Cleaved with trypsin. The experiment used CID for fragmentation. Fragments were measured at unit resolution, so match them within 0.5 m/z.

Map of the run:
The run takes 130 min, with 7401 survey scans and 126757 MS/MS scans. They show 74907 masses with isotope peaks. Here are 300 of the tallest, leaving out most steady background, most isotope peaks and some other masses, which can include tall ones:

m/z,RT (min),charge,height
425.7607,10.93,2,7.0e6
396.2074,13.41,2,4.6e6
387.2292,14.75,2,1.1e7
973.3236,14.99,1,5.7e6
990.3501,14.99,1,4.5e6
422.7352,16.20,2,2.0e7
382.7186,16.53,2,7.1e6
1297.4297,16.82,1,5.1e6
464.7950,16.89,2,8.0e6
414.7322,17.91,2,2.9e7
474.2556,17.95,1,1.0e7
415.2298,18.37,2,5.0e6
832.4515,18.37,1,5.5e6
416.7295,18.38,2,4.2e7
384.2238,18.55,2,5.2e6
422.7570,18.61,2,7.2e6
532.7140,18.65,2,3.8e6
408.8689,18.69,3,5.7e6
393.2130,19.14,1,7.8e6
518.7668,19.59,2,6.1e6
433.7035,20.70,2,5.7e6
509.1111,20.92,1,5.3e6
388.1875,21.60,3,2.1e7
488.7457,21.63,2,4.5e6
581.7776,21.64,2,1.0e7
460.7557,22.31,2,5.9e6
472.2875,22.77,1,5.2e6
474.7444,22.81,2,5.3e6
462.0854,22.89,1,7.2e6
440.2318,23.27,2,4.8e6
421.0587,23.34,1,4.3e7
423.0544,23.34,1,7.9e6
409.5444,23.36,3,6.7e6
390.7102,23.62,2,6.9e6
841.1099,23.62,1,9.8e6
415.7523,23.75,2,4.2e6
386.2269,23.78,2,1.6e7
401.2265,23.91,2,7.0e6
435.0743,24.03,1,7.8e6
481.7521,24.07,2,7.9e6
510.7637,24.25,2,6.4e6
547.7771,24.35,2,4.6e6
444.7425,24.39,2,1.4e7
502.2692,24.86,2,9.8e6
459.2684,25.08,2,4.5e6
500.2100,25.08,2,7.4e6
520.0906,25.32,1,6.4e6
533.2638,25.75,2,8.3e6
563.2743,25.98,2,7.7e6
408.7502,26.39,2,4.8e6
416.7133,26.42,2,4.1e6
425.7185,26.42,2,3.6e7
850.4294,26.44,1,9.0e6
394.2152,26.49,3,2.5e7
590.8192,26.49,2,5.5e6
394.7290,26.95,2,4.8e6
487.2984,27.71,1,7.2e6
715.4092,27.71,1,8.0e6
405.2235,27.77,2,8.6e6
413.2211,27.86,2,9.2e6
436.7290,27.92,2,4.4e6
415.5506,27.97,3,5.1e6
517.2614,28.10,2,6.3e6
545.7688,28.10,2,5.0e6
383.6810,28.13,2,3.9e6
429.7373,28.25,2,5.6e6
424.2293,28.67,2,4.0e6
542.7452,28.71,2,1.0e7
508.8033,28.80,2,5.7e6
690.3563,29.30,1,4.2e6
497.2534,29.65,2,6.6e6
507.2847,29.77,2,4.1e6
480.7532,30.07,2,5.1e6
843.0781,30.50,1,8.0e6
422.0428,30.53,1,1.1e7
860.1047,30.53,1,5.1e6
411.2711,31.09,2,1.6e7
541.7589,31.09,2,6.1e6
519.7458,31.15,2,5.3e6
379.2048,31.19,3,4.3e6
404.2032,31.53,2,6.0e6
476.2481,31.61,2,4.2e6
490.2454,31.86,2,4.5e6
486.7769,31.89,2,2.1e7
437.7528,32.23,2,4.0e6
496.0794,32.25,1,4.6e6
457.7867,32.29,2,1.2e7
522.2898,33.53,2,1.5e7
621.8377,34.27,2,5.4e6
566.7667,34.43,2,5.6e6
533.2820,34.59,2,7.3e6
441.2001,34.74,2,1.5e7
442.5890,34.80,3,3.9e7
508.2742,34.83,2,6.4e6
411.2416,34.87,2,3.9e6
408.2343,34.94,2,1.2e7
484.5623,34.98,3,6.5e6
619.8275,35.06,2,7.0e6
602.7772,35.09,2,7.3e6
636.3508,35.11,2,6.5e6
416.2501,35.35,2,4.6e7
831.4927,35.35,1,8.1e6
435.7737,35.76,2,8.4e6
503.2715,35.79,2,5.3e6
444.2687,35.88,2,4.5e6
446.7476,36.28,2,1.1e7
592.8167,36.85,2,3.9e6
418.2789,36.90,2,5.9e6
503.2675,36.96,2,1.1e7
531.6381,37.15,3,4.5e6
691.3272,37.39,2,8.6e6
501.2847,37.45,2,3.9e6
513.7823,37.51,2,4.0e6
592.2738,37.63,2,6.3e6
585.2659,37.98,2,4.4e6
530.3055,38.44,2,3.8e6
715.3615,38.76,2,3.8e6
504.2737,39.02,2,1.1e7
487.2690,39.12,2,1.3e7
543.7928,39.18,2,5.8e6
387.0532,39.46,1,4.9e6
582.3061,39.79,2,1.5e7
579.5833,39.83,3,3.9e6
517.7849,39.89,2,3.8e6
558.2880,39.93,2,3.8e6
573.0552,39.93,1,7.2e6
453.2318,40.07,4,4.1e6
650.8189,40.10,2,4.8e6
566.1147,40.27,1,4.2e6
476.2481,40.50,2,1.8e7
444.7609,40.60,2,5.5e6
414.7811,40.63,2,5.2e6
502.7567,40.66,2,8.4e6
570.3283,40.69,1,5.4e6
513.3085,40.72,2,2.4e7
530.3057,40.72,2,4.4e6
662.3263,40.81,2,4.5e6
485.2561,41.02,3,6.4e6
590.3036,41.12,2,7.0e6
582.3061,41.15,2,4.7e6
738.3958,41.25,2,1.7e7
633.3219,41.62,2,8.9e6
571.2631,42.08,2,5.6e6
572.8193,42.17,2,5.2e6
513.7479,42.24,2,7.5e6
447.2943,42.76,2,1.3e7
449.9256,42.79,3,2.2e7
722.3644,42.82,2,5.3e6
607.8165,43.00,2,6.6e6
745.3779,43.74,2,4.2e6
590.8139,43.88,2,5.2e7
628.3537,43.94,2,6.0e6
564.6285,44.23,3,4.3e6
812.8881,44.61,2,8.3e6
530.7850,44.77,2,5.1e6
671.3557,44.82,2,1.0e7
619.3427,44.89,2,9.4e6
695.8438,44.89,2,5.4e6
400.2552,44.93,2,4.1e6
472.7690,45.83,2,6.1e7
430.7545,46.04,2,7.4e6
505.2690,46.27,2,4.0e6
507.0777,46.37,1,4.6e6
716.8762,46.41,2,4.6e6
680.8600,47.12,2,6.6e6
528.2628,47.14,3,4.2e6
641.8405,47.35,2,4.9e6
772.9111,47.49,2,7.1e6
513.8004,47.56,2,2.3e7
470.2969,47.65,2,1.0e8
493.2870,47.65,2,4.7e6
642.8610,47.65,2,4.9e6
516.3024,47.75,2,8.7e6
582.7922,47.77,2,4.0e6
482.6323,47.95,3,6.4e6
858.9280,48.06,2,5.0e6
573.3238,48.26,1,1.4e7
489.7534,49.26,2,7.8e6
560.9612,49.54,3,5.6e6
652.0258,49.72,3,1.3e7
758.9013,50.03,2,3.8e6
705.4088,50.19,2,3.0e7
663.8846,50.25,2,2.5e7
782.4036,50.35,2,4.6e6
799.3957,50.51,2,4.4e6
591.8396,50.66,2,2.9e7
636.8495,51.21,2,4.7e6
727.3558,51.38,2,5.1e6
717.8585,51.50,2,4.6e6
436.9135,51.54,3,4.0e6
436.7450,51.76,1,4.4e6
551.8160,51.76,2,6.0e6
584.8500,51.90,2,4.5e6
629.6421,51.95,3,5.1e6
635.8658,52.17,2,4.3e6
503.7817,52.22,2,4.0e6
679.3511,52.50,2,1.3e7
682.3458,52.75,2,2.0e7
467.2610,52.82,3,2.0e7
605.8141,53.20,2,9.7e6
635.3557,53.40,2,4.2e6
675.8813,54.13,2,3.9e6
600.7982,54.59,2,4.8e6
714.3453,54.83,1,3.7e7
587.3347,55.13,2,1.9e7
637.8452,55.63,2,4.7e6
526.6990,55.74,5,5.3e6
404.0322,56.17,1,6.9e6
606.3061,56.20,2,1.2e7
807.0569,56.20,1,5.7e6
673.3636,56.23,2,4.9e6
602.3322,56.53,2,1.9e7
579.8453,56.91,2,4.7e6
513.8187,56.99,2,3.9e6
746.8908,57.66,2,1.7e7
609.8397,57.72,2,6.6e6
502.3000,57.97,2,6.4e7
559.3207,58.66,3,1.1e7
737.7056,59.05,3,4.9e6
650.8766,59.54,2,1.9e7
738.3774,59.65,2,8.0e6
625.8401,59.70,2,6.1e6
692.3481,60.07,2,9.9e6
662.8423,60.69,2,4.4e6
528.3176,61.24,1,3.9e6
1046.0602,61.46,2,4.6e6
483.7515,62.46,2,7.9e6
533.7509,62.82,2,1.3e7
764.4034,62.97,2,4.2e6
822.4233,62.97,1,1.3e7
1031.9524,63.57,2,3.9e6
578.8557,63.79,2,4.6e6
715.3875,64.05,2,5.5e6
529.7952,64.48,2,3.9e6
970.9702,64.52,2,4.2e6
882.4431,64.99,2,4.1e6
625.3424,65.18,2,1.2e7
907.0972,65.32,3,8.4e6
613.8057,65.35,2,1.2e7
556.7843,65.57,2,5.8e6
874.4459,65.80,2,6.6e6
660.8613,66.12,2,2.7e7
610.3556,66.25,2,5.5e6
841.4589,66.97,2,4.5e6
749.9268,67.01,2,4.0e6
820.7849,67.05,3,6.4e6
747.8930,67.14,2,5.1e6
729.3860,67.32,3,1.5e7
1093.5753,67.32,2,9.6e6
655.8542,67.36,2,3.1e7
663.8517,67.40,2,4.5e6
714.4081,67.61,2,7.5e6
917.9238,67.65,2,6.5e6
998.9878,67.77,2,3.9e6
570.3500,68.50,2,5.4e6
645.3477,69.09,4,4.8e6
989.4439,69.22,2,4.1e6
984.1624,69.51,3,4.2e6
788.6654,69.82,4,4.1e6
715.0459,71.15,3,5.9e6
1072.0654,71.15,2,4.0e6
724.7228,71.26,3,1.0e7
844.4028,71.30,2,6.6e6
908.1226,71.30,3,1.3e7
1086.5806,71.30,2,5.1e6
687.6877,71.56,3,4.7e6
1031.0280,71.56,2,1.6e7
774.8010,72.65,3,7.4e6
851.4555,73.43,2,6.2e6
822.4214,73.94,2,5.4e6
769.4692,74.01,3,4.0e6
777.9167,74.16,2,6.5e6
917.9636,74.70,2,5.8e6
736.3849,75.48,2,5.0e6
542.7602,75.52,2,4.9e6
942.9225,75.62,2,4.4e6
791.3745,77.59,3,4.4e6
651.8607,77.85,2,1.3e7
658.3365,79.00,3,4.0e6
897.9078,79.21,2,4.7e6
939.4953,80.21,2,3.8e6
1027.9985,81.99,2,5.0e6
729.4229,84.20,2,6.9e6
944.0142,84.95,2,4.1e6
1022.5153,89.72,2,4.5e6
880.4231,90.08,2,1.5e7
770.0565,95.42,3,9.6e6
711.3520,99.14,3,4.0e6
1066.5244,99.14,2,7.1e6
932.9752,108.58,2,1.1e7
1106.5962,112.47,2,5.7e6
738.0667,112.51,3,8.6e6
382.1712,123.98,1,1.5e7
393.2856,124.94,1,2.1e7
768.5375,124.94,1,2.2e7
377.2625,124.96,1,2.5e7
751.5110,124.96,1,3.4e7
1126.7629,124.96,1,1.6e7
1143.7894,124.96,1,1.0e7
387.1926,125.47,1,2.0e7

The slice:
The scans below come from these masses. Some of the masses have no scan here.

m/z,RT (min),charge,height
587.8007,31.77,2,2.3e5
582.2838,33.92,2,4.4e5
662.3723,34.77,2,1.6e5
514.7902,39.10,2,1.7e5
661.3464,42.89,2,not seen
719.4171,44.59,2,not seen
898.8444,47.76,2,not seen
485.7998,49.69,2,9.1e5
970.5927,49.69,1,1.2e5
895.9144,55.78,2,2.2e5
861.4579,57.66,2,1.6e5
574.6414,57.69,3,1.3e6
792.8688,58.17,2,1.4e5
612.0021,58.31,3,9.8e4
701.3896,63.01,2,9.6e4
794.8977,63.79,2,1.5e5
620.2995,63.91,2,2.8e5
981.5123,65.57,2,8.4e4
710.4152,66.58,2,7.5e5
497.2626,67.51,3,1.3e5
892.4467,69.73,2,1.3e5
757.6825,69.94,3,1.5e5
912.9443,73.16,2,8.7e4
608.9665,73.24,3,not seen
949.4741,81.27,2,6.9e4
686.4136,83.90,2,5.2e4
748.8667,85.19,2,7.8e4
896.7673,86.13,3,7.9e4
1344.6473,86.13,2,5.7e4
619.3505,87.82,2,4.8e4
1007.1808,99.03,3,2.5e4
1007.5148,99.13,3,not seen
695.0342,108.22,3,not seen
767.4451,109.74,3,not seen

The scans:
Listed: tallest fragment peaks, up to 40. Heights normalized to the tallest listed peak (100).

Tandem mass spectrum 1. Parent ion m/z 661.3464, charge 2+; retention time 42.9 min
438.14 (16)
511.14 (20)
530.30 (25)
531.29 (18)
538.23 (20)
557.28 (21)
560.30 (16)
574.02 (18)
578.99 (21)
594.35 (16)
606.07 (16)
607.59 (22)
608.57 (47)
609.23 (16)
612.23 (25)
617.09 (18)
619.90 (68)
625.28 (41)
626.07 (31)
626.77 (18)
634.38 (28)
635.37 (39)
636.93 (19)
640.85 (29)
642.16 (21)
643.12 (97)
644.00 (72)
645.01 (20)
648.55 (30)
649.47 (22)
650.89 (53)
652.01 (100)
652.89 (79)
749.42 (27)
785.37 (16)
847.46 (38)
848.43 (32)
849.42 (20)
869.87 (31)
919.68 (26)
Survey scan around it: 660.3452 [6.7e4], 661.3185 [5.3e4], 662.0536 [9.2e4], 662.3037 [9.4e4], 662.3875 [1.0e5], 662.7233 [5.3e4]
Candidate sequences:
#1 EGSTVSVMGVVQK with an M+1 precursor: outside chance
Ion assignments:
* 652.01 = precursor-H2O^2
* 847.46 = y8
* 530.30 = y5

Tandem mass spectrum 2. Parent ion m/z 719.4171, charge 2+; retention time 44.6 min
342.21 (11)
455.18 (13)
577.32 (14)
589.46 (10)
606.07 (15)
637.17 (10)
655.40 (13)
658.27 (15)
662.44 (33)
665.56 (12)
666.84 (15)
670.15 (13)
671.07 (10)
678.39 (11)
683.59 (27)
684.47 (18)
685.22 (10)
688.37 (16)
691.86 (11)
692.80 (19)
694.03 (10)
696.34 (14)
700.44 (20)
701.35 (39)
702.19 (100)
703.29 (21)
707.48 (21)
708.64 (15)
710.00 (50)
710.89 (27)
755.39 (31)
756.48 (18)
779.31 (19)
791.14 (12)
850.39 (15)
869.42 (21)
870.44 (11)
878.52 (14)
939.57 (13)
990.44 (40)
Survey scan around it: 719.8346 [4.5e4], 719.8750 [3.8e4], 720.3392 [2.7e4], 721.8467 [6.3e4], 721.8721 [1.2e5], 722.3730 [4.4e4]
Candidate sequences:
#1 LIDILNPSNKPGR with an M+1 precursor: secure
Ion assignments:
* 710.00 = precursor-H2O^2
* 662.44 = y12^2
* 755.39 = y7
* 869.42 = y8
* 779.31 = b7
* 756.48 = y7+i
* 658.27 = y6
* 606.07 = y11^2
* 455.18 = b4
* 342.21 = b3
* 870.44 = y8+i

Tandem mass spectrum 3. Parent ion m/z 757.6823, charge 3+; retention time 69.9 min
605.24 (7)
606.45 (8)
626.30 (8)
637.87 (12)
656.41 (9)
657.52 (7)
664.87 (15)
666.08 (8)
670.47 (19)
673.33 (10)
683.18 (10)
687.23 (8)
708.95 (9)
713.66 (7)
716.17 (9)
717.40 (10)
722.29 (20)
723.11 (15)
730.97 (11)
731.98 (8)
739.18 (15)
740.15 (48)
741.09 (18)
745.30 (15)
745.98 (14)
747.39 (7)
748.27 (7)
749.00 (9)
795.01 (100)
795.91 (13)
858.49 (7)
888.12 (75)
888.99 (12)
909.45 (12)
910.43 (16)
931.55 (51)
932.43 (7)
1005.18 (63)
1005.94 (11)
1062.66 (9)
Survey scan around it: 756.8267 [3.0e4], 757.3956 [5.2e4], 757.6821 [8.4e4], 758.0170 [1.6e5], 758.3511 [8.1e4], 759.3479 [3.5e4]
Candidate sequences:
#1 FDFSWGDAAYHQETLENLK: secure
Ion assignments:
* 795.01 = y14^2
* 888.12 = y15^2
* 1005.18 = y17^2
* 931.55 = y16^2
* 740.15 = b6
* 722.29 = b6-H2O
* 670.47 = y17^3
* 741.09 = b6+i
* 637.87 = y10^2
* 673.33 = y11^2
* 683.18 = b5
* 717.40 = y6
* 708.95 = y12^2 or y18^3
* 1062.66 = y18^2

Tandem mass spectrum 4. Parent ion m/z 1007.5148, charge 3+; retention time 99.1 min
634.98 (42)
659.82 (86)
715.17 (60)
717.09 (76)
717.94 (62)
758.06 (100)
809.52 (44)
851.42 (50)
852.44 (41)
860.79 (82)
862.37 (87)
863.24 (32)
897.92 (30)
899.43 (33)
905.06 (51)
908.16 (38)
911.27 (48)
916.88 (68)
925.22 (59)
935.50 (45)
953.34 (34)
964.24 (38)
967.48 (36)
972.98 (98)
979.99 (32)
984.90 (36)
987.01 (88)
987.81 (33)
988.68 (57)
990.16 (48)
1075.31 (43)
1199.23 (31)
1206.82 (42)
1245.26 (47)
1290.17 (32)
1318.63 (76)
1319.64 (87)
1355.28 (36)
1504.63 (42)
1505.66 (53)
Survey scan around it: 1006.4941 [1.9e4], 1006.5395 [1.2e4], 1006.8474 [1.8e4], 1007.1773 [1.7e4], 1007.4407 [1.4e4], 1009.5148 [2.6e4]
Candidate sequences:
#1 LDVMFNNAGISGALTPVPLGSLDLADFDR with an M+2 precursor: probable
Ion assignments:
* 758.06 = y14^2
* 972.98 = y19^2
* 1318.63 = y12
* 851.42 = y7
* 1075.31 = b10
* 1504.63 = b15
* 964.24 = y8
* 984.90 = b20^2
* 899.43 = b18^2

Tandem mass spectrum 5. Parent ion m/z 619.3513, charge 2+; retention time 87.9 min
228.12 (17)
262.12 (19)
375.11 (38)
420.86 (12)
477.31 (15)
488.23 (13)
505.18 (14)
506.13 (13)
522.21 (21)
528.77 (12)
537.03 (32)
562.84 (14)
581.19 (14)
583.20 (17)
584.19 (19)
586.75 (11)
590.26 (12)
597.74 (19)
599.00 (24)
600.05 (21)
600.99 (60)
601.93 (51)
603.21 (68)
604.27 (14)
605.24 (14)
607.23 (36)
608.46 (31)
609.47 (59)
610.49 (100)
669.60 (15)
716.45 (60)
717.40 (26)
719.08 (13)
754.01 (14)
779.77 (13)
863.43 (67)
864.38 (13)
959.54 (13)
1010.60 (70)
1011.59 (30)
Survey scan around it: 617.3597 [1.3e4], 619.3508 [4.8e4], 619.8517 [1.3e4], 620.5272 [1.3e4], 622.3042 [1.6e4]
Candidate sequences:
#1 LNFFLDLLSR: favoured
#2 LNFFLDLISR: outside chance
The I/L forms fit the peaks equally well.
Ion assignments under the best match:
* 610.49 = precursor-H2O^2
* 1010.60 = y8
* 603.21 = y5
* 863.43 = y7
* 716.45 = y6
* 375.11 = y3 or b3
* 1011.59 = y8+i
* 717.40 = y6+i
* 522.21 = b4
* 262.12 = y2
* 228.12 = b2
* 505.18 = b4-NH3
* 604.27 = y5+i
* 562.84 = y9^2
* 959.54 = b8-NH3
* 864.38 = y7+i
* 488.23 = y4

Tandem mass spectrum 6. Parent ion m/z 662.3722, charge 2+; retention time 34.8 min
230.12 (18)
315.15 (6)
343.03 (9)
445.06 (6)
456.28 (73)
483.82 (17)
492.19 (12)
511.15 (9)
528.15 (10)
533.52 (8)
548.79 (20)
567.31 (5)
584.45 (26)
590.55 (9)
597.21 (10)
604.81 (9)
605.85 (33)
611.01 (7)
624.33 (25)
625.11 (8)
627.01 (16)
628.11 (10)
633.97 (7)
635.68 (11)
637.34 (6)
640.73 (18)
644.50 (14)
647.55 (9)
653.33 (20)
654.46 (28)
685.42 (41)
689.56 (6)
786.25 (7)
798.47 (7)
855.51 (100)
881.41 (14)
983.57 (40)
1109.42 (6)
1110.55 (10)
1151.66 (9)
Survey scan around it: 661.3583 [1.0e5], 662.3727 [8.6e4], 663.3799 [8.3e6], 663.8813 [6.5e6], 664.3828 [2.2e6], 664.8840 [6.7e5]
Candidate sequences: no peptide assigned

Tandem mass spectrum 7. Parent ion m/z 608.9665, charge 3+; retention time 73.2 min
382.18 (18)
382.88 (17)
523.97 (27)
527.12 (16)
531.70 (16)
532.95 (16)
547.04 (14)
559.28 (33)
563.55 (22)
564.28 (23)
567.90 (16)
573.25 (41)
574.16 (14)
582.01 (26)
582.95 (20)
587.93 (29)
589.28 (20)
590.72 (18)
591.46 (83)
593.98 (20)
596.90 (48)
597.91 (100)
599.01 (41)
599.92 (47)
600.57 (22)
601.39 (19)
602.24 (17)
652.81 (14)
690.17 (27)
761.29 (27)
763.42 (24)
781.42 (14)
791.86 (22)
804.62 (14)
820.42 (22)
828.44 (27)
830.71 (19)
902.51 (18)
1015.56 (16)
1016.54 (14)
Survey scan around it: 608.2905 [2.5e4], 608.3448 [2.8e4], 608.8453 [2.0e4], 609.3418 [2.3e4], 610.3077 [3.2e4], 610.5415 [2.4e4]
Candidate sequences:
#1 DEMQWAEDGPPPLLVK: probable
Ion assignments:
* 559.28 = y11-H2O^2
* 690.17 = b5
* 761.29 = b6
* 763.42 = y7
* 820.42 = y8
* 382.18 = y7^2
* 531.70 = b9^2
* 532.95 = y10^2
* 781.42 = b14-H2O^2

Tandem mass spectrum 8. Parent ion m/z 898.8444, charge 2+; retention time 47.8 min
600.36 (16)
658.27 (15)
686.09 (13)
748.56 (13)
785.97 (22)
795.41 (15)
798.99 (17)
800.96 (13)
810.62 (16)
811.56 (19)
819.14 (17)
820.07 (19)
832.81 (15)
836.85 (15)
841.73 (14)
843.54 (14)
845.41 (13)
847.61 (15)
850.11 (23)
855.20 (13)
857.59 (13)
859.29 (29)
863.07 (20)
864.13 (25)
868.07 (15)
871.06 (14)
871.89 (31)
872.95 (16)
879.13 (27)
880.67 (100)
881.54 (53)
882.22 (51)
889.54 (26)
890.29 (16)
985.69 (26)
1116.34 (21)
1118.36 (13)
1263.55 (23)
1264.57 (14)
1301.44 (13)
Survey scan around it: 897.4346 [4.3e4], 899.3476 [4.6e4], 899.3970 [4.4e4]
Candidate sequences:
#1 SAC[+57.0215]DVFNTDQYC[+57.0215]C[+57.0215]R with an M+1 precursor: secure
Ion assignments:
* 889.54 = precursor-H2O^2
* 1263.55 = y9
* 1116.34 = y8
* 658.27 = y4
* 1264.57 = y9+i
* 1301.44 = b11

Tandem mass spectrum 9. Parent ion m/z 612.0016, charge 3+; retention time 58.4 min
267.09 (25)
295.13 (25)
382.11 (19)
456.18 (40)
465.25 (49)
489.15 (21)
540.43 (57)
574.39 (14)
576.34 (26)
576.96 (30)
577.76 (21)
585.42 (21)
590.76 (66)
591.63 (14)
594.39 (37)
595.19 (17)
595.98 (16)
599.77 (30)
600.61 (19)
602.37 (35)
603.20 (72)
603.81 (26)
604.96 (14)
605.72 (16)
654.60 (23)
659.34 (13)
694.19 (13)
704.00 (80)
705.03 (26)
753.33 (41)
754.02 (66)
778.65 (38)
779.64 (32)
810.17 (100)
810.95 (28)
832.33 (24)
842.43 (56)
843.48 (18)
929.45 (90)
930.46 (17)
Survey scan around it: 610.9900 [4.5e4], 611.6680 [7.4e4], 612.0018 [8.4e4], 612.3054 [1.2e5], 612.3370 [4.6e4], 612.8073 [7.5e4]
Candidate sequences:
#1 DVLVVVDHHDYPALLK with an M+1 precursor: uncertain
Ion assignments:
* 810.17 = y14^2
* 704.00 = y12^2
* 540.43 = y14^3
* 753.33 = y13^2
* 778.65 = b14-H2O^2
* 654.60 = y11^2
* 605.72 = precursor-H2O^3

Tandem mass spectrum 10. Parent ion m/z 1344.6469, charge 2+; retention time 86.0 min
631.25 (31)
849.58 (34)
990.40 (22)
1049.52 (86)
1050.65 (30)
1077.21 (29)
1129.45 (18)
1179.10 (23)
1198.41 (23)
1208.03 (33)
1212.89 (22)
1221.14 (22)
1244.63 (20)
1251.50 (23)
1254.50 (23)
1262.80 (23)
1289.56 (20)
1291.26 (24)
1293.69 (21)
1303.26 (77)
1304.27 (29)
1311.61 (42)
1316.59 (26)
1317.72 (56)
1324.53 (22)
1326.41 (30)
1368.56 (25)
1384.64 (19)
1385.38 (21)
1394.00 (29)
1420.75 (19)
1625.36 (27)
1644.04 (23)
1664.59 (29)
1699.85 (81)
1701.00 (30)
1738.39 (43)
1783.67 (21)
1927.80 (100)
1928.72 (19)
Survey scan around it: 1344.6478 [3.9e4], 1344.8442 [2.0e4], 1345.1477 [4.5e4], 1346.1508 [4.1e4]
Candidate sequences:
#1 QDYQLIDITDDGYVSLLTESGNTK: probable
Ion assignments:
* 1927.80 = y18
* 1049.52 = y10
* 1699.85 = y16
* 1311.61 = y12
* 849.58 = y8
* 631.25 = b5-NH3
* 1050.65 = y10+i
* 1701.00 = y16+i
* 1368.56 = y13
* 1293.69 = y12-H2O
* 1928.72 = y18+i

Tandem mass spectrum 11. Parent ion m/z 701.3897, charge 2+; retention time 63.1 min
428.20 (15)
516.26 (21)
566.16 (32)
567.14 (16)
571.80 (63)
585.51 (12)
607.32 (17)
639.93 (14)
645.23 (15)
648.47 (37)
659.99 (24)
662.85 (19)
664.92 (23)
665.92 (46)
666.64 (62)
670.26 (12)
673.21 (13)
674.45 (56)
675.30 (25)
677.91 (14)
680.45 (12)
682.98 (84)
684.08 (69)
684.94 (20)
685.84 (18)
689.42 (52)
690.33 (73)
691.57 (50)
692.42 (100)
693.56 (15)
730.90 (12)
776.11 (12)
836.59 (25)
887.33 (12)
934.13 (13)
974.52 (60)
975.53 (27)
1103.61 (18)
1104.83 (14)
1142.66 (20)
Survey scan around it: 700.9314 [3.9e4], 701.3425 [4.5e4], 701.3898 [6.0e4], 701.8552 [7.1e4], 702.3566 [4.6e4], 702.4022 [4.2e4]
Candidate sequences:
#1 LGQEPVLVYLDR: favoured
Ion assignments:
* 692.42 = precursor-H2O^2
* 974.52 = y8
* 566.16 = y4
* 975.53 = y8+i
* 836.59 = b8
* 1103.61 = y9
* 607.32 = b6-NH3 or y10-H2O^2
* 428.20 = b4

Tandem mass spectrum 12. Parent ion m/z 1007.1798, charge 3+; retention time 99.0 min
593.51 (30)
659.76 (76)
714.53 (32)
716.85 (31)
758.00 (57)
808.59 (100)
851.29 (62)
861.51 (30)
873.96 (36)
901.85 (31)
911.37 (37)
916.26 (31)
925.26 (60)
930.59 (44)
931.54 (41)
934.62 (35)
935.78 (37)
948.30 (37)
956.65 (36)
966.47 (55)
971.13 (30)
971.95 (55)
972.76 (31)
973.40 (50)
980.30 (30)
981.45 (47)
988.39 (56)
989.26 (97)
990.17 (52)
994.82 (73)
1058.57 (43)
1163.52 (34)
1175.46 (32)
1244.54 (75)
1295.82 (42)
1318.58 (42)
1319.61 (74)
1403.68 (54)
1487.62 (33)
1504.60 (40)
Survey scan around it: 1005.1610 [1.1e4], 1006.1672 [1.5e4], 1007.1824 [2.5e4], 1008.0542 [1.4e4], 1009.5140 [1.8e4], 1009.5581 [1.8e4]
Candidate sequences:
#1 LDVMFNNAGISGALTPVPLGSLDLADFDR with an M+1 precursor: uncertain
Ion assignments:
* 808.59 = y15^2
* 851.29 = y7
* 758.00 = y14^2
* 1403.68 = b14
* 1318.58 = y12
* 1504.60 = b15
* 861.51 = b26^3

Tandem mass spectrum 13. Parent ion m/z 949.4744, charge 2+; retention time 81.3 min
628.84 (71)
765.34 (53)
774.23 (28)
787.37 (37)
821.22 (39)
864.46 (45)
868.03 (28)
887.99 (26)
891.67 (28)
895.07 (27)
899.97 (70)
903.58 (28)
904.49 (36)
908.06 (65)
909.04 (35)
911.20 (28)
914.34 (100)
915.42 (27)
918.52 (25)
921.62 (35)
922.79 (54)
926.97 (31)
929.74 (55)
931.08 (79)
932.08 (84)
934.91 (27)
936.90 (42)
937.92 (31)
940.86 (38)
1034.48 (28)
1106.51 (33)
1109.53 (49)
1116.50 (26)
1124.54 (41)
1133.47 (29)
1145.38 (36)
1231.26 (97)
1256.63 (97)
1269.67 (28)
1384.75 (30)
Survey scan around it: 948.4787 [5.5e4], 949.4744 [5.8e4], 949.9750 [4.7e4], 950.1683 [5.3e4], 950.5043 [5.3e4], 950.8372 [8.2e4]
Candidate sequences:
#1 AIESLDYEIVENDLFK: probable
Ion assignments:
* 765.34 = y6
* 864.46 = y7
* 1106.51 = y9
* 1384.75 = y11
* 1133.47 = b10
* 1034.48 = b9
* 1269.67 = y10
* 774.23 = b7-H2O

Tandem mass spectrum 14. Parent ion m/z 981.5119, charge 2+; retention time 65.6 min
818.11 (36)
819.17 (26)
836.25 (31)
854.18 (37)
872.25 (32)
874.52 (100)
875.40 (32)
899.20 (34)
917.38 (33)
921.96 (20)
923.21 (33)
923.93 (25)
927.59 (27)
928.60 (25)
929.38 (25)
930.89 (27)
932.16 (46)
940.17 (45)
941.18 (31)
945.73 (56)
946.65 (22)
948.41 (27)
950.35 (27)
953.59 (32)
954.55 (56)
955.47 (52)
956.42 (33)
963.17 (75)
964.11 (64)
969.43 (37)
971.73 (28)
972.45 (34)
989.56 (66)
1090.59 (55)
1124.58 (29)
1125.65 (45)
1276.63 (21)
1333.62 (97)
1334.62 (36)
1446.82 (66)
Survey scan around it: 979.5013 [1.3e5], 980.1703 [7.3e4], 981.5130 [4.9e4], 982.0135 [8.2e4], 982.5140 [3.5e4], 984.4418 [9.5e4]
Candidate sequences:
#1 TEATIIGGETPSNLGQVFK: probable
Ion assignments:
* 1333.62 = y13
* 1446.82 = y14
* 989.56 = y9
* 1090.59 = y10
* 1334.62 = y13+i
* 972.45 = precursor-H2O^2
* 872.25 = b9
* 930.89 = y18^2
* 1276.63 = y12
* 921.96 = y18-H2O^2

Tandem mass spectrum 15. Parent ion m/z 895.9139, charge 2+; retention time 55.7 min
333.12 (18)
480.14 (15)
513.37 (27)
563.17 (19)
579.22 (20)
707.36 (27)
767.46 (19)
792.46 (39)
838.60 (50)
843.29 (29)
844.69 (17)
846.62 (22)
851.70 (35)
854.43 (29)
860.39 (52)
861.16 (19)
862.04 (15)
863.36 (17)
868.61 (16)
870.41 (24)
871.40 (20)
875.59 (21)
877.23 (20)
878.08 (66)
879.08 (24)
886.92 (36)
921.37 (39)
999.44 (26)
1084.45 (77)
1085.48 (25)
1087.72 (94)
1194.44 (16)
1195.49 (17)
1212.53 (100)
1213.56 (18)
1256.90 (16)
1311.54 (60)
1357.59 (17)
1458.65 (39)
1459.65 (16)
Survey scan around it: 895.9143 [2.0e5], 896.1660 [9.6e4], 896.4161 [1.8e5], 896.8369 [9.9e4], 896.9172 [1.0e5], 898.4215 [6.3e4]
Candidate sequences:
#1 NFAFVQYETQEDATK: secure
Ion assignments:
* 1212.53 = y10
* 1084.45 = y9
* 1311.54 = y11
* 921.37 = y8
* 792.46 = y7
* 1458.65 = y12
* 886.92 = precursor-H2O^2
* 707.36 = b6
* 999.44 = b8
* 1085.48 = y9+i
* 870.41 = b7
* 579.22 = b5
* 563.17 = y5
* 1213.56 = y10+i
* 333.12 = b3
* 1195.49 = y10-NH3
* 1357.59 = b11
* 1194.44 = y10-H2O
* 1459.65 = y12+i
* 480.14 = b4

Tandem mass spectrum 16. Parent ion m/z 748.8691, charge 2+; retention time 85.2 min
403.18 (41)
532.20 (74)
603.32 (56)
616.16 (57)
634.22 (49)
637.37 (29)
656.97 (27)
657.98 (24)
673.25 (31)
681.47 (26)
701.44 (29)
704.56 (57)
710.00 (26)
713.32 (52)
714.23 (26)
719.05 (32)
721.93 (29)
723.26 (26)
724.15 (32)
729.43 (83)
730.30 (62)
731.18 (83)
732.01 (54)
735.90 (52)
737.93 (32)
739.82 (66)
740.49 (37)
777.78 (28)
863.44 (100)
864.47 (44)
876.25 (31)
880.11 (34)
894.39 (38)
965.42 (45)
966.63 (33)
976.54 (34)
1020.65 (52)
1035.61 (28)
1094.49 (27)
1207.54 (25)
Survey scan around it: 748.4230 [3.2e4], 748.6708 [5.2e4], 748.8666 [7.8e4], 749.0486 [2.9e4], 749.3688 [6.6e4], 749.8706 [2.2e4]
Candidate sequences:
#1 EDFELIFAELDR: secure
Ion assignments:
* 863.44 = y7
* 532.20 = y4
* 739.82 = precursor-H2O^2
* 616.16 = b5-H2O
* 603.32 = y5
* 634.22 = b5
* 965.42 = b8
* 864.47 = y7+i
* 403.18 = y3
* 894.39 = b7
* 976.54 = y8
* 1094.49 = b9
* 1207.54 = b10

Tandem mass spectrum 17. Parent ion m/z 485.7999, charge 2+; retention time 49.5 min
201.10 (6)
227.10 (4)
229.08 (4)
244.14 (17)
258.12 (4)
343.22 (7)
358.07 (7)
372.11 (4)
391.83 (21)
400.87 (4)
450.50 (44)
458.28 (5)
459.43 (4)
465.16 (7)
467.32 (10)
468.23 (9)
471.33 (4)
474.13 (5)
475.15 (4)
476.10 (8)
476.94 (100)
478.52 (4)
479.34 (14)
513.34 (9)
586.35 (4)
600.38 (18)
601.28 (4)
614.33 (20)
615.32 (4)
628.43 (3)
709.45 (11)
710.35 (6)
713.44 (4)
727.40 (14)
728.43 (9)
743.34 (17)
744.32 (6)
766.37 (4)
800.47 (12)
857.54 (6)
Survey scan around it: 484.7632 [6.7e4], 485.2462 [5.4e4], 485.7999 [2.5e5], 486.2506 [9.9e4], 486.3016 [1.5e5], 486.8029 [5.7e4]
Candidate sequences:
#1 LGSLSGLVPK: secure
Ion assignments:
* 476.94 = precursor-H2O^2
* 391.83 = y8-H2O^2
* 600.38 = y6
* 244.14 = y2
* 727.40 = b8
* 800.47 = y8
* 709.45 = b8-H2O
* 513.34 = y5
* 857.54 = y9
* 710.35 = b8-H2O+i
* 458.28 = b5
* 713.44 = y7
* 601.28 = y6+i
* 227.10 = y2-NH3
* 258.12 = b3
* 400.87 = y8^2
* 628.43 = b7

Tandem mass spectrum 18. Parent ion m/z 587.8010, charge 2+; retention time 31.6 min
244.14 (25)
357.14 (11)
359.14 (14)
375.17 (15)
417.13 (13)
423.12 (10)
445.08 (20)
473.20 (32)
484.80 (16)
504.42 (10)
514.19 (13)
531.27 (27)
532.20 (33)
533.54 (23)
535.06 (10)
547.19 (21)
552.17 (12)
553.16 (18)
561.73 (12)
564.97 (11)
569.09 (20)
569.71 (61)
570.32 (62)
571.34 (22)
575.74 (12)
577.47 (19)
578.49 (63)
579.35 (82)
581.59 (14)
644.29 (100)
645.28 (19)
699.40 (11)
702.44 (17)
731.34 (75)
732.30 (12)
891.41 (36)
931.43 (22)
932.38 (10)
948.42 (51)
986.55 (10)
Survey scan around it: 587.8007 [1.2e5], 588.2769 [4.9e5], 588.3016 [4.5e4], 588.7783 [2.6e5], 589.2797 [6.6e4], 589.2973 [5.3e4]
Candidate sequences:
#1 TSTDAIIGGDPK: probable
Ion assignments:
* 578.49 = precursor-H2O^2
* 473.20 = y5
* 244.14 = y2
* 931.43 = b10
* 702.44 = b7
* 359.14 = y3
* 699.40 = y7
* 986.55 = y10
* 932.38 = b10+i

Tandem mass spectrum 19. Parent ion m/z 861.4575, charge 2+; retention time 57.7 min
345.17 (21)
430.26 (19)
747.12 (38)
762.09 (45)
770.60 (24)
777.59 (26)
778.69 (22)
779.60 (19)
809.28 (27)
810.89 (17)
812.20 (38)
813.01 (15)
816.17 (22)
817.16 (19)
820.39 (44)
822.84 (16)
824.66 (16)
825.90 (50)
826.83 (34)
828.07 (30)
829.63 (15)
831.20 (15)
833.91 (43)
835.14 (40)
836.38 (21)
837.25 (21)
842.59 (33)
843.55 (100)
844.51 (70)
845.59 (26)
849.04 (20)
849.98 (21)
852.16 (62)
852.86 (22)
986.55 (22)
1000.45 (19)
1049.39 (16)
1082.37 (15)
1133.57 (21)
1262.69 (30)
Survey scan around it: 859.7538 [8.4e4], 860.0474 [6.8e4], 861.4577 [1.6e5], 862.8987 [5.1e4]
Candidate sequences:
#1 APYQEFTDILAKPTK: secure
Ion assignments:
* 852.16 = precursor-H2O^2
* 825.90 = y14^2
* 1262.69 = y11
* 777.59 = y13^2
* 770.60 = y7
* 986.55 = y9
* 837.25 = b7
* 345.17 = y3
* 1133.57 = y10

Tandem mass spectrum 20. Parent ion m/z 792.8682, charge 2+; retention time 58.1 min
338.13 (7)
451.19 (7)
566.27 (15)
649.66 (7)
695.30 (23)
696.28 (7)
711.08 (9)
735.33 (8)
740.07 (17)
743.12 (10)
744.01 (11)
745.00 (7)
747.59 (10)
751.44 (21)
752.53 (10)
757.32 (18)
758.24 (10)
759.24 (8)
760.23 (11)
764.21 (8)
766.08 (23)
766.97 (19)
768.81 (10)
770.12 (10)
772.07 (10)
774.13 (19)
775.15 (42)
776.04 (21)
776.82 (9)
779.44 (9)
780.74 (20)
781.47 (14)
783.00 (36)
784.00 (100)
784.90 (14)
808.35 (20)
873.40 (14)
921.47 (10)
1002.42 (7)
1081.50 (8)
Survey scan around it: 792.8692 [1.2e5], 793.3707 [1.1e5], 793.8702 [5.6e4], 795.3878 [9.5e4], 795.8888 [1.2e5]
Candidate sequences:
#1 QNSSSC[+57.0215]LLEDIYR: secure
Ion assignments:
* 784.00 = precursor-H2O^2
* 695.30 = y5
* 808.35 = y6
* 566.27 = y4
* 873.40 = b8-NH3
* 760.23 = b7-NH3
* 921.47 = y7
* 1081.50 = y8
* 451.19 = y3
* 696.28 = y5+i
* 1002.42 = b9-NH3
* 338.13 = y2

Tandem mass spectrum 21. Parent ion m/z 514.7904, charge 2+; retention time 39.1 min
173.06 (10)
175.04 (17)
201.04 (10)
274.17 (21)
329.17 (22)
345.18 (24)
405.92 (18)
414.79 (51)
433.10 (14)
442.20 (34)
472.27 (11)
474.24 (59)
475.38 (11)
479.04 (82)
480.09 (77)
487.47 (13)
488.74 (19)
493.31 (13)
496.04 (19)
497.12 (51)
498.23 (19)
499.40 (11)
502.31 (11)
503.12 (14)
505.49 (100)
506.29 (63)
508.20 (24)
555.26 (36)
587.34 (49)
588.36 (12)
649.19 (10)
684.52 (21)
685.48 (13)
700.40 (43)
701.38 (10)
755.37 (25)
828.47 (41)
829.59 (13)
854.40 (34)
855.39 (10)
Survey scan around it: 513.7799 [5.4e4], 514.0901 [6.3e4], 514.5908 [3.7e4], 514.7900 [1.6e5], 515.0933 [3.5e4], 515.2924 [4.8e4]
Candidate sequences:
#1 AEQILEAVR: secure
Ion assignments:
* 505.49 = precursor-H2O^2
* 474.24 = y4
* 414.79 = y7^2
* 587.34 = y5
* 700.40 = y6
* 828.47 = y7
* 555.26 = b5
* 854.40 = b8
* 442.20 = b4
* 755.37 = b7
* 345.18 = y3
* 329.17 = b3
* 274.17 = y2
* 175.04 = y1
* 829.59 = y7+i
* 588.36 = y5+i
* 475.38 = y4+i
* 201.04 = b2
* 701.38 = y6+i
* 855.39 = b8+i
* 173.06 = a2

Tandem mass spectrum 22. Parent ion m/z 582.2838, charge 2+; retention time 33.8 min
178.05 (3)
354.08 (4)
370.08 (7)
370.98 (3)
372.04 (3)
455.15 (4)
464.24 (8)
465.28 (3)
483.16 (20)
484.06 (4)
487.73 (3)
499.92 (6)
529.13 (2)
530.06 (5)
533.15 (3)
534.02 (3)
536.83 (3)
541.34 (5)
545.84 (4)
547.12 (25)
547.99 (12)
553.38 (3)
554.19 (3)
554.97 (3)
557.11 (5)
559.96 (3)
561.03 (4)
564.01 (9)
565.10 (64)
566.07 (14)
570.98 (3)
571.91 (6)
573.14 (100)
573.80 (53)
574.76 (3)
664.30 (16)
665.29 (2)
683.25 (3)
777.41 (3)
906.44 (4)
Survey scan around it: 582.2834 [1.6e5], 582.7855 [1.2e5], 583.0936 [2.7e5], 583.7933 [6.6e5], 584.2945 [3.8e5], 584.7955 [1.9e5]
Candidate sequences:
#1 QEELVTGMEK: secure
Ion assignments:
* 573.14 = precursor-H2O^2
* 565.10 = y5
* 483.16 = b4-NH3
* 664.30 = y6
* 566.07 = y5+i
* 464.24 = y4
* 370.08 = b3-NH3
* 906.44 = y8
* 484.06 = b4-NH3+i
* 777.41 = y7
* 683.25 = b6-NH3
* 465.28 = y4+i
* 665.29 = y6+i

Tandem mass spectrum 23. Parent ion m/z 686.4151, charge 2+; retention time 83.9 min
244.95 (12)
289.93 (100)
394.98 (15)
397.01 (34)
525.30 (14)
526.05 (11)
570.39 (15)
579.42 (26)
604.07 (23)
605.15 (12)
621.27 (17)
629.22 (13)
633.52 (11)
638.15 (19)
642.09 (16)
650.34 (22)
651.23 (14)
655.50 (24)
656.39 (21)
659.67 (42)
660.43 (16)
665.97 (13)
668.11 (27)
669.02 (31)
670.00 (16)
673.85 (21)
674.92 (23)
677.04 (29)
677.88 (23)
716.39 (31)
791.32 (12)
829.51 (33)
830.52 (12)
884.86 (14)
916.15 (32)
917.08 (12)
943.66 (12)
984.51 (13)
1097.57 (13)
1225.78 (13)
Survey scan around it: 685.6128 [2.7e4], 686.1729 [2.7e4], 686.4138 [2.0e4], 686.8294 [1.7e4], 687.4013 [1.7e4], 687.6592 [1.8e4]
Candidate sequences:
#1 TIQSLISQLLQK: secure
Ion assignments:
* 829.51 = y7
* 716.39 = y6
* 579.42 = y10^2
* 525.30 = b5-H2O
* 1225.78 = b11
* 629.22 = y5
* 984.51 = b9
* 1097.57 = b10
* 830.52 = y7+i

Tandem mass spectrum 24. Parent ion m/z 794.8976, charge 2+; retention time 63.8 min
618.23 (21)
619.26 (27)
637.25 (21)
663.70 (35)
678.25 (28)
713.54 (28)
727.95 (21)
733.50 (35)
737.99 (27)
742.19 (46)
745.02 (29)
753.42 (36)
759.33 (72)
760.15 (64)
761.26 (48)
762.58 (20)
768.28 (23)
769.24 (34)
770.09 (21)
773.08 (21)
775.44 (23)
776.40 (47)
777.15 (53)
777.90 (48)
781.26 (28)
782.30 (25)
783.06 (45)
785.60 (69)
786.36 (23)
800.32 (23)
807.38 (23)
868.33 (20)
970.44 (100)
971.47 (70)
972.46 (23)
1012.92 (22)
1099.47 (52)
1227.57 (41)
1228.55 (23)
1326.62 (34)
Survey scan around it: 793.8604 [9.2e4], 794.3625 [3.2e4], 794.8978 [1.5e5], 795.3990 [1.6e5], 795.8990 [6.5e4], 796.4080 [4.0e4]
Candidate sequences:
#1 VYVQEGIYDEFVK: secure
Ion assignments:
* 970.44 = y8
* 971.47 = y8+i
* 785.60 = precursor-H2O^2
* 1099.47 = y9
* 1227.57 = y10
* 1326.62 = y11
* 619.26 = b5
* 1228.55 = y10+i
* 800.32 = y6
* 637.25 = y5

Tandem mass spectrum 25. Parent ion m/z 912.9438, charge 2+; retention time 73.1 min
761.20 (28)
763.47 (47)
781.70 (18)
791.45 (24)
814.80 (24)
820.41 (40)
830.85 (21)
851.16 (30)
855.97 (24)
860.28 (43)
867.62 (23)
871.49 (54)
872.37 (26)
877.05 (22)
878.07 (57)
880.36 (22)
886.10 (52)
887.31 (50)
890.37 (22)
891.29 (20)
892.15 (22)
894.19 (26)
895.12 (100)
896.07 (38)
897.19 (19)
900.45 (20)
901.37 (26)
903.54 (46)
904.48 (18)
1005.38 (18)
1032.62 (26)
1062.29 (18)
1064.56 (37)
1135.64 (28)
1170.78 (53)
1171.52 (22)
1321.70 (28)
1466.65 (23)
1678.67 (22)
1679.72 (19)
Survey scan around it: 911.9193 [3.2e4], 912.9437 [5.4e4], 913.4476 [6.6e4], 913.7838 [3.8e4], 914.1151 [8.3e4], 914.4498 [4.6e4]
Same neutral mass as scan 7, in a different charge state and at about the same time. Shared peaks include scan 7's b6, y7 and y8.
Candidate sequences:
#1 DEMQWAEDGPPPLLVK: secure
Ion assignments:
* 763.47 = y7
* 903.54 = precursor-H2O^2
* 820.41 = y8
* 1064.56 = y10
* 1321.70 = y12
* 761.20 = b6
* 1135.64 = y11
* 1466.65 = b13
* 1678.67 = b15
* 890.37 = b7
* 1679.72 = b15+i
* 1062.29 = b9
* 1005.38 = b8

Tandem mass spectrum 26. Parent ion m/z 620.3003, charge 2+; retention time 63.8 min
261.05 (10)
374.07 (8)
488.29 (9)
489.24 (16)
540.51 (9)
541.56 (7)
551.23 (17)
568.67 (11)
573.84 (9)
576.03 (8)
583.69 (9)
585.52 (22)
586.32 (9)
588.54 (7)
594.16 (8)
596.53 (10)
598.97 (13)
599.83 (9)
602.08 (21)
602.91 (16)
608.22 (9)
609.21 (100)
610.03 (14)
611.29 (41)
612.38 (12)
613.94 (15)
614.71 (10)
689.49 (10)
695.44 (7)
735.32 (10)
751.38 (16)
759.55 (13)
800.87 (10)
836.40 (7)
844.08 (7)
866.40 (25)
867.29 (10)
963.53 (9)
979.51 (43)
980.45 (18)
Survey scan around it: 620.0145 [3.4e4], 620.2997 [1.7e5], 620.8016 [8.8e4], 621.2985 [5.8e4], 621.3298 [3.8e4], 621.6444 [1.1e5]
Candidate sequences:
#1 MELDSLFEQK: secure
Ion assignments:
* 979.51 = y8
* 611.29 = precursor-H2O^2
* 866.40 = y7
* 980.45 = y8+i
* 551.23 = y4
* 751.38 = y6
* 489.24 = b4
* 261.05 = b2
* 867.29 = y7+i
* 576.03 = b5
* 374.07 = b3
* 836.40 = b7

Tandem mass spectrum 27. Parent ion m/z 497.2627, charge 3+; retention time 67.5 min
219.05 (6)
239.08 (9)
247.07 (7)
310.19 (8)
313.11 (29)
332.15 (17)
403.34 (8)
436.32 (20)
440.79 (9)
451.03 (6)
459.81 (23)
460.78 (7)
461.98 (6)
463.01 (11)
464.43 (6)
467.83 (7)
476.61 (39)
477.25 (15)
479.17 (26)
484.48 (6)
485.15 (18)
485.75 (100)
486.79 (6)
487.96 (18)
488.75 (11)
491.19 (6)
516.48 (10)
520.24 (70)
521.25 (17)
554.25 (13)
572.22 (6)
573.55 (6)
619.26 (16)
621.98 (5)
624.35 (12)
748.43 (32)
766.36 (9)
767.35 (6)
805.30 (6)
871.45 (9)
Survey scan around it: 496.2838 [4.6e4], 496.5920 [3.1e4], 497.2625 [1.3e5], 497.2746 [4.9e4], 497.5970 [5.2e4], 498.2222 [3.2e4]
Candidate sequences:
#1 EITDILDAVGNTTK: favoured
#2 EITDLLDAVGNTTK: outside chance
The I/L forms fit the peaks equally well.
Ion assignments under the best match:
* 485.75 = b9^2
* 520.24 = y5
* 476.61 = b9-H2O^2
* 459.81 = y9^2
* 436.32 = b8^2
* 521.25 = y5+i
* 332.15 = y3-NH3
* 619.26 = y6
* 554.25 = b5-H2O
* 624.35 = y12^2
* 463.01 = y4
* 516.48 = y10^2
* 871.45 = b8
* 403.34 = y8^2
* 310.19 = y6^2
* 805.30 = y8
* 572.22 = b5
* 621.98 = b12^2

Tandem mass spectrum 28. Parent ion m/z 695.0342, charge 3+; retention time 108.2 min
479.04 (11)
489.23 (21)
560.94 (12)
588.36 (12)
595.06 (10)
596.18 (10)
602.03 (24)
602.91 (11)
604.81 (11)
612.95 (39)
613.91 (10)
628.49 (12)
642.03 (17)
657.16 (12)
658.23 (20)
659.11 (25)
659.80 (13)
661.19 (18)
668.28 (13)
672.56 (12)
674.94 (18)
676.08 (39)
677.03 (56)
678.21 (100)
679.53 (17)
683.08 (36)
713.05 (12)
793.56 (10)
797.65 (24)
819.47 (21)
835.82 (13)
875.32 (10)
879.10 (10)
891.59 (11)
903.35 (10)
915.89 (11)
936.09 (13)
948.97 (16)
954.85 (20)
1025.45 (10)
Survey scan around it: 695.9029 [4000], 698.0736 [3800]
Candidate sequences:
#1 NAMLSTFLFLDQIVWAGR with an M+1 precursor: favoured
Ion assignments:
* 797.65 = b14^2
* 489.23 = y4
* 948.97 = y16^2
* 588.36 = y5
* 1025.45 = b9

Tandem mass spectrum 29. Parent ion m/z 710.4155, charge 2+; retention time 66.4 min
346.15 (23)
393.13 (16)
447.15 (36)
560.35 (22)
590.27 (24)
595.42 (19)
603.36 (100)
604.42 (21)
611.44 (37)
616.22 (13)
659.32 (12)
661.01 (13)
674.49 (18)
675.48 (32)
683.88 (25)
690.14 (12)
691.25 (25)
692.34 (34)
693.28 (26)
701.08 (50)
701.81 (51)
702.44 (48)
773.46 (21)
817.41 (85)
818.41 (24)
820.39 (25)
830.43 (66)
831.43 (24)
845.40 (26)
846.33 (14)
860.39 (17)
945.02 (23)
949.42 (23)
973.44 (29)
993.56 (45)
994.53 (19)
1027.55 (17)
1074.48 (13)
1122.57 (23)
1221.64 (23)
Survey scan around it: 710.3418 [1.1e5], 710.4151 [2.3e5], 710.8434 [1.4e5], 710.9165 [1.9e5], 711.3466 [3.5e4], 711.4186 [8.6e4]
Candidate sequences:
#1 VVVEYGAVPIFVK: secure
Ion assignments:
* 603.36 = y5
* 817.41 = b8
* 830.43 = y8
* 701.81 = precursor-H2O^2
* 702.44 = y6
* 993.56 = y9
* 611.44 = y11^2
* 831.43 = y8+i
* 590.27 = b5
* 818.41 = b8+i
* 1221.64 = y11
* 1122.57 = y10
* 773.46 = y7
* 604.42 = y5+i
* 994.53 = y9+i
* 1027.55 = b10
* 393.13 = y3
* 661.01 = y12^2

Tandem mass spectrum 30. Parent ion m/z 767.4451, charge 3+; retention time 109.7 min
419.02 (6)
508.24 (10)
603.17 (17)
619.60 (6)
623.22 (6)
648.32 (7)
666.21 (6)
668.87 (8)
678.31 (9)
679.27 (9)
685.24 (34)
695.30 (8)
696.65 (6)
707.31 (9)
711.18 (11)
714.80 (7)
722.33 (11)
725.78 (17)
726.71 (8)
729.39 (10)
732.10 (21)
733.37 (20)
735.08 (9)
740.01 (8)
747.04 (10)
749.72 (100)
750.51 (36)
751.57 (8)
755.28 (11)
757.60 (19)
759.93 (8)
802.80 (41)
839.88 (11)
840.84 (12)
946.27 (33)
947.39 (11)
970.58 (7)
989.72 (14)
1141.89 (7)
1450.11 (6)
Candidate sequences:
#1 NPFVPIGALVTAGVLTAGLVSFR with an M+1 precursor: favoured
Ion assignments:
* 749.72 = y7
* 802.80 = b17-H2O^2
* 946.27 = b20^2
* 725.78 = b15^2
* 989.72 = b21^2
* 839.88 = b18^2
* 508.24 = y4
* 678.31 = y6
* 668.87 = b14^2
* 619.60 = b13^2
* 1450.11 = b15

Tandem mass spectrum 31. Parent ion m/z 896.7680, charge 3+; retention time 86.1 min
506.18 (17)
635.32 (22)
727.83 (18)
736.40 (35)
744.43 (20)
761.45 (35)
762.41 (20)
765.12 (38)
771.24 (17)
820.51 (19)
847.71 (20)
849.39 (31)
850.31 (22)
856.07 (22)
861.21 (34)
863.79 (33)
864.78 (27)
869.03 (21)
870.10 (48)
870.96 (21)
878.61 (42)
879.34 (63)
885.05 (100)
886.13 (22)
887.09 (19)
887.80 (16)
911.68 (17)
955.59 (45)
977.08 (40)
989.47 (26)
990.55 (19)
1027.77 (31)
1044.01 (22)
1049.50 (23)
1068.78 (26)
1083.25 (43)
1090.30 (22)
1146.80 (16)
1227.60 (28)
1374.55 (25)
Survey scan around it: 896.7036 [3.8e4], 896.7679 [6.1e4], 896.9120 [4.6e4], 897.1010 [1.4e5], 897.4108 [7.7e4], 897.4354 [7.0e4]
Candidate sequences:
#1 QDYQLIDITDDGYVSLLTESGNTK: probable
Ion assignments:
* 1083.25 = b19-H2O^2
* 977.08 = b17^2
* 736.40 = y7
* 761.45 = b6
* 863.79 = b15^2
* 849.39 = y8
* 1027.77 = b18^2
* 989.47 = b8
* 1049.50 = y10
* 635.32 = y6
* 762.41 = b6+i
* 990.55 = b8+i
* 820.51 = b14^2
* 771.24 = b13^2
* 506.18 = y5
* 911.68 = b16-H2O^2

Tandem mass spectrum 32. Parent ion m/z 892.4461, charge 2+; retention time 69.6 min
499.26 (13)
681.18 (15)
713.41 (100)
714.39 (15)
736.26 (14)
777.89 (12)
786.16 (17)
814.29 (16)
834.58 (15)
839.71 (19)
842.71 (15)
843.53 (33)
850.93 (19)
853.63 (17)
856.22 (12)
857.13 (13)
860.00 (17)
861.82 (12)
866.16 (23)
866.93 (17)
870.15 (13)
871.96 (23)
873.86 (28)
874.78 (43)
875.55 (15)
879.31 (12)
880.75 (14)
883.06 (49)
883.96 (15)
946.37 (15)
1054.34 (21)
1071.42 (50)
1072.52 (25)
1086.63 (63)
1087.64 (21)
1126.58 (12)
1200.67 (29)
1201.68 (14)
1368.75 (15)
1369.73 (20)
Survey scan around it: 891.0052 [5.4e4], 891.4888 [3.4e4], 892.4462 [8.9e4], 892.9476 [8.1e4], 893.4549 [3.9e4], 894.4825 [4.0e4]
Candidate sequences:
#1 GESFYNPYIPQVLEK: uncertain
Ion assignments:
* 713.41 = y6
* 1086.63 = y9
* 1071.42 = b9
* 883.06 = precursor-H2O^2
* 1200.67 = y10
* 1072.52 = b9+i
* 1087.64 = y9+i
* 1054.34 = b9-NH3
* 681.18 = b6-NH3
* 714.39 = y6+i
* 1201.68 = y10+i

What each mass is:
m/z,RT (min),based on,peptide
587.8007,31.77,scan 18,TSTDAIIGGDPK
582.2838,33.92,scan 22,QEELVTGMEK
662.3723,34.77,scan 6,unassigned
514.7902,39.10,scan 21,AEQILEAVR
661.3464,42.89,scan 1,EGSTVSVMGVVQK with an M+1 precursor (only a guess)
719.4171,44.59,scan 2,LIDILNPSNKPGR with an M+1 precursor
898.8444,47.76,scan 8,SAC[+57.0215]DVFNTDQYC[+57.0215]C[+57.0215]R with an M+1 precursor
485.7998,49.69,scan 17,LGSLSGLVPK
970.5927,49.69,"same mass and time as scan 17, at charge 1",LGSLSGLVPK
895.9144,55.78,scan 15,NFAFVQYETQEDATK
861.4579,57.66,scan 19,APYQEFTDILAKPTK
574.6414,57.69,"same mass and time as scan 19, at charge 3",APYQEFTDILAKPTK
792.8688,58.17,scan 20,QNSSSC[+57.0215]LLEDIYR
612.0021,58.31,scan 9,DVLVVVDHHDYPALLK with an M+1 precursor (only a guess)
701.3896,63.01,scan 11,LGQEPVLVYLDR (uncertain)
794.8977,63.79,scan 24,VYVQEGIYDEFVK
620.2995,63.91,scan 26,MELDSLFEQK
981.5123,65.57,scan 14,TEATIIGGETPSNLGQVFK
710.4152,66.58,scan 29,VVVEYGAVPIFVK
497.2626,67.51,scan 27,EITDILDAVGNTTK (I or L uncertain)
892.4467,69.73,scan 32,GESFYNPYIPQVLEK (uncertain)
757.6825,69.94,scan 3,FDFSWGDAAYHQETLENLK
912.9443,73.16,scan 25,DEMQWAEDGPPPLLVK
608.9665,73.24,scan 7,DEMQWAEDGPPPLLVK
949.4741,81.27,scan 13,AIESLDYEIVENDLFK
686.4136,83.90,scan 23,TIQSLISQLLQK
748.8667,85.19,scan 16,EDFELIFAELDR
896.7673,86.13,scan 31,QDYQLIDITDDGYVSLLTESGNTK
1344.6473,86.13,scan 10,QDYQLIDITDDGYVSLLTESGNTK
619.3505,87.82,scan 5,LNFFLDLLSR (I or L uncertain)
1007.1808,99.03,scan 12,LDVMFNNAGISGALTPVPLGSLDLADFDR with an M+1 precursor (uncertain)
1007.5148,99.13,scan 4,LDVMFNNAGISGALTPVPLGSLDLADFDR with an M+2 precursor
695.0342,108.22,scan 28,NAMLSTFLFLDQIVWAGR with an M+1 precursor (uncertain)
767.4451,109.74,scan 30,NPFVPIGALVTAGVLTAGLVSFR with an M+1 precursor (uncertain)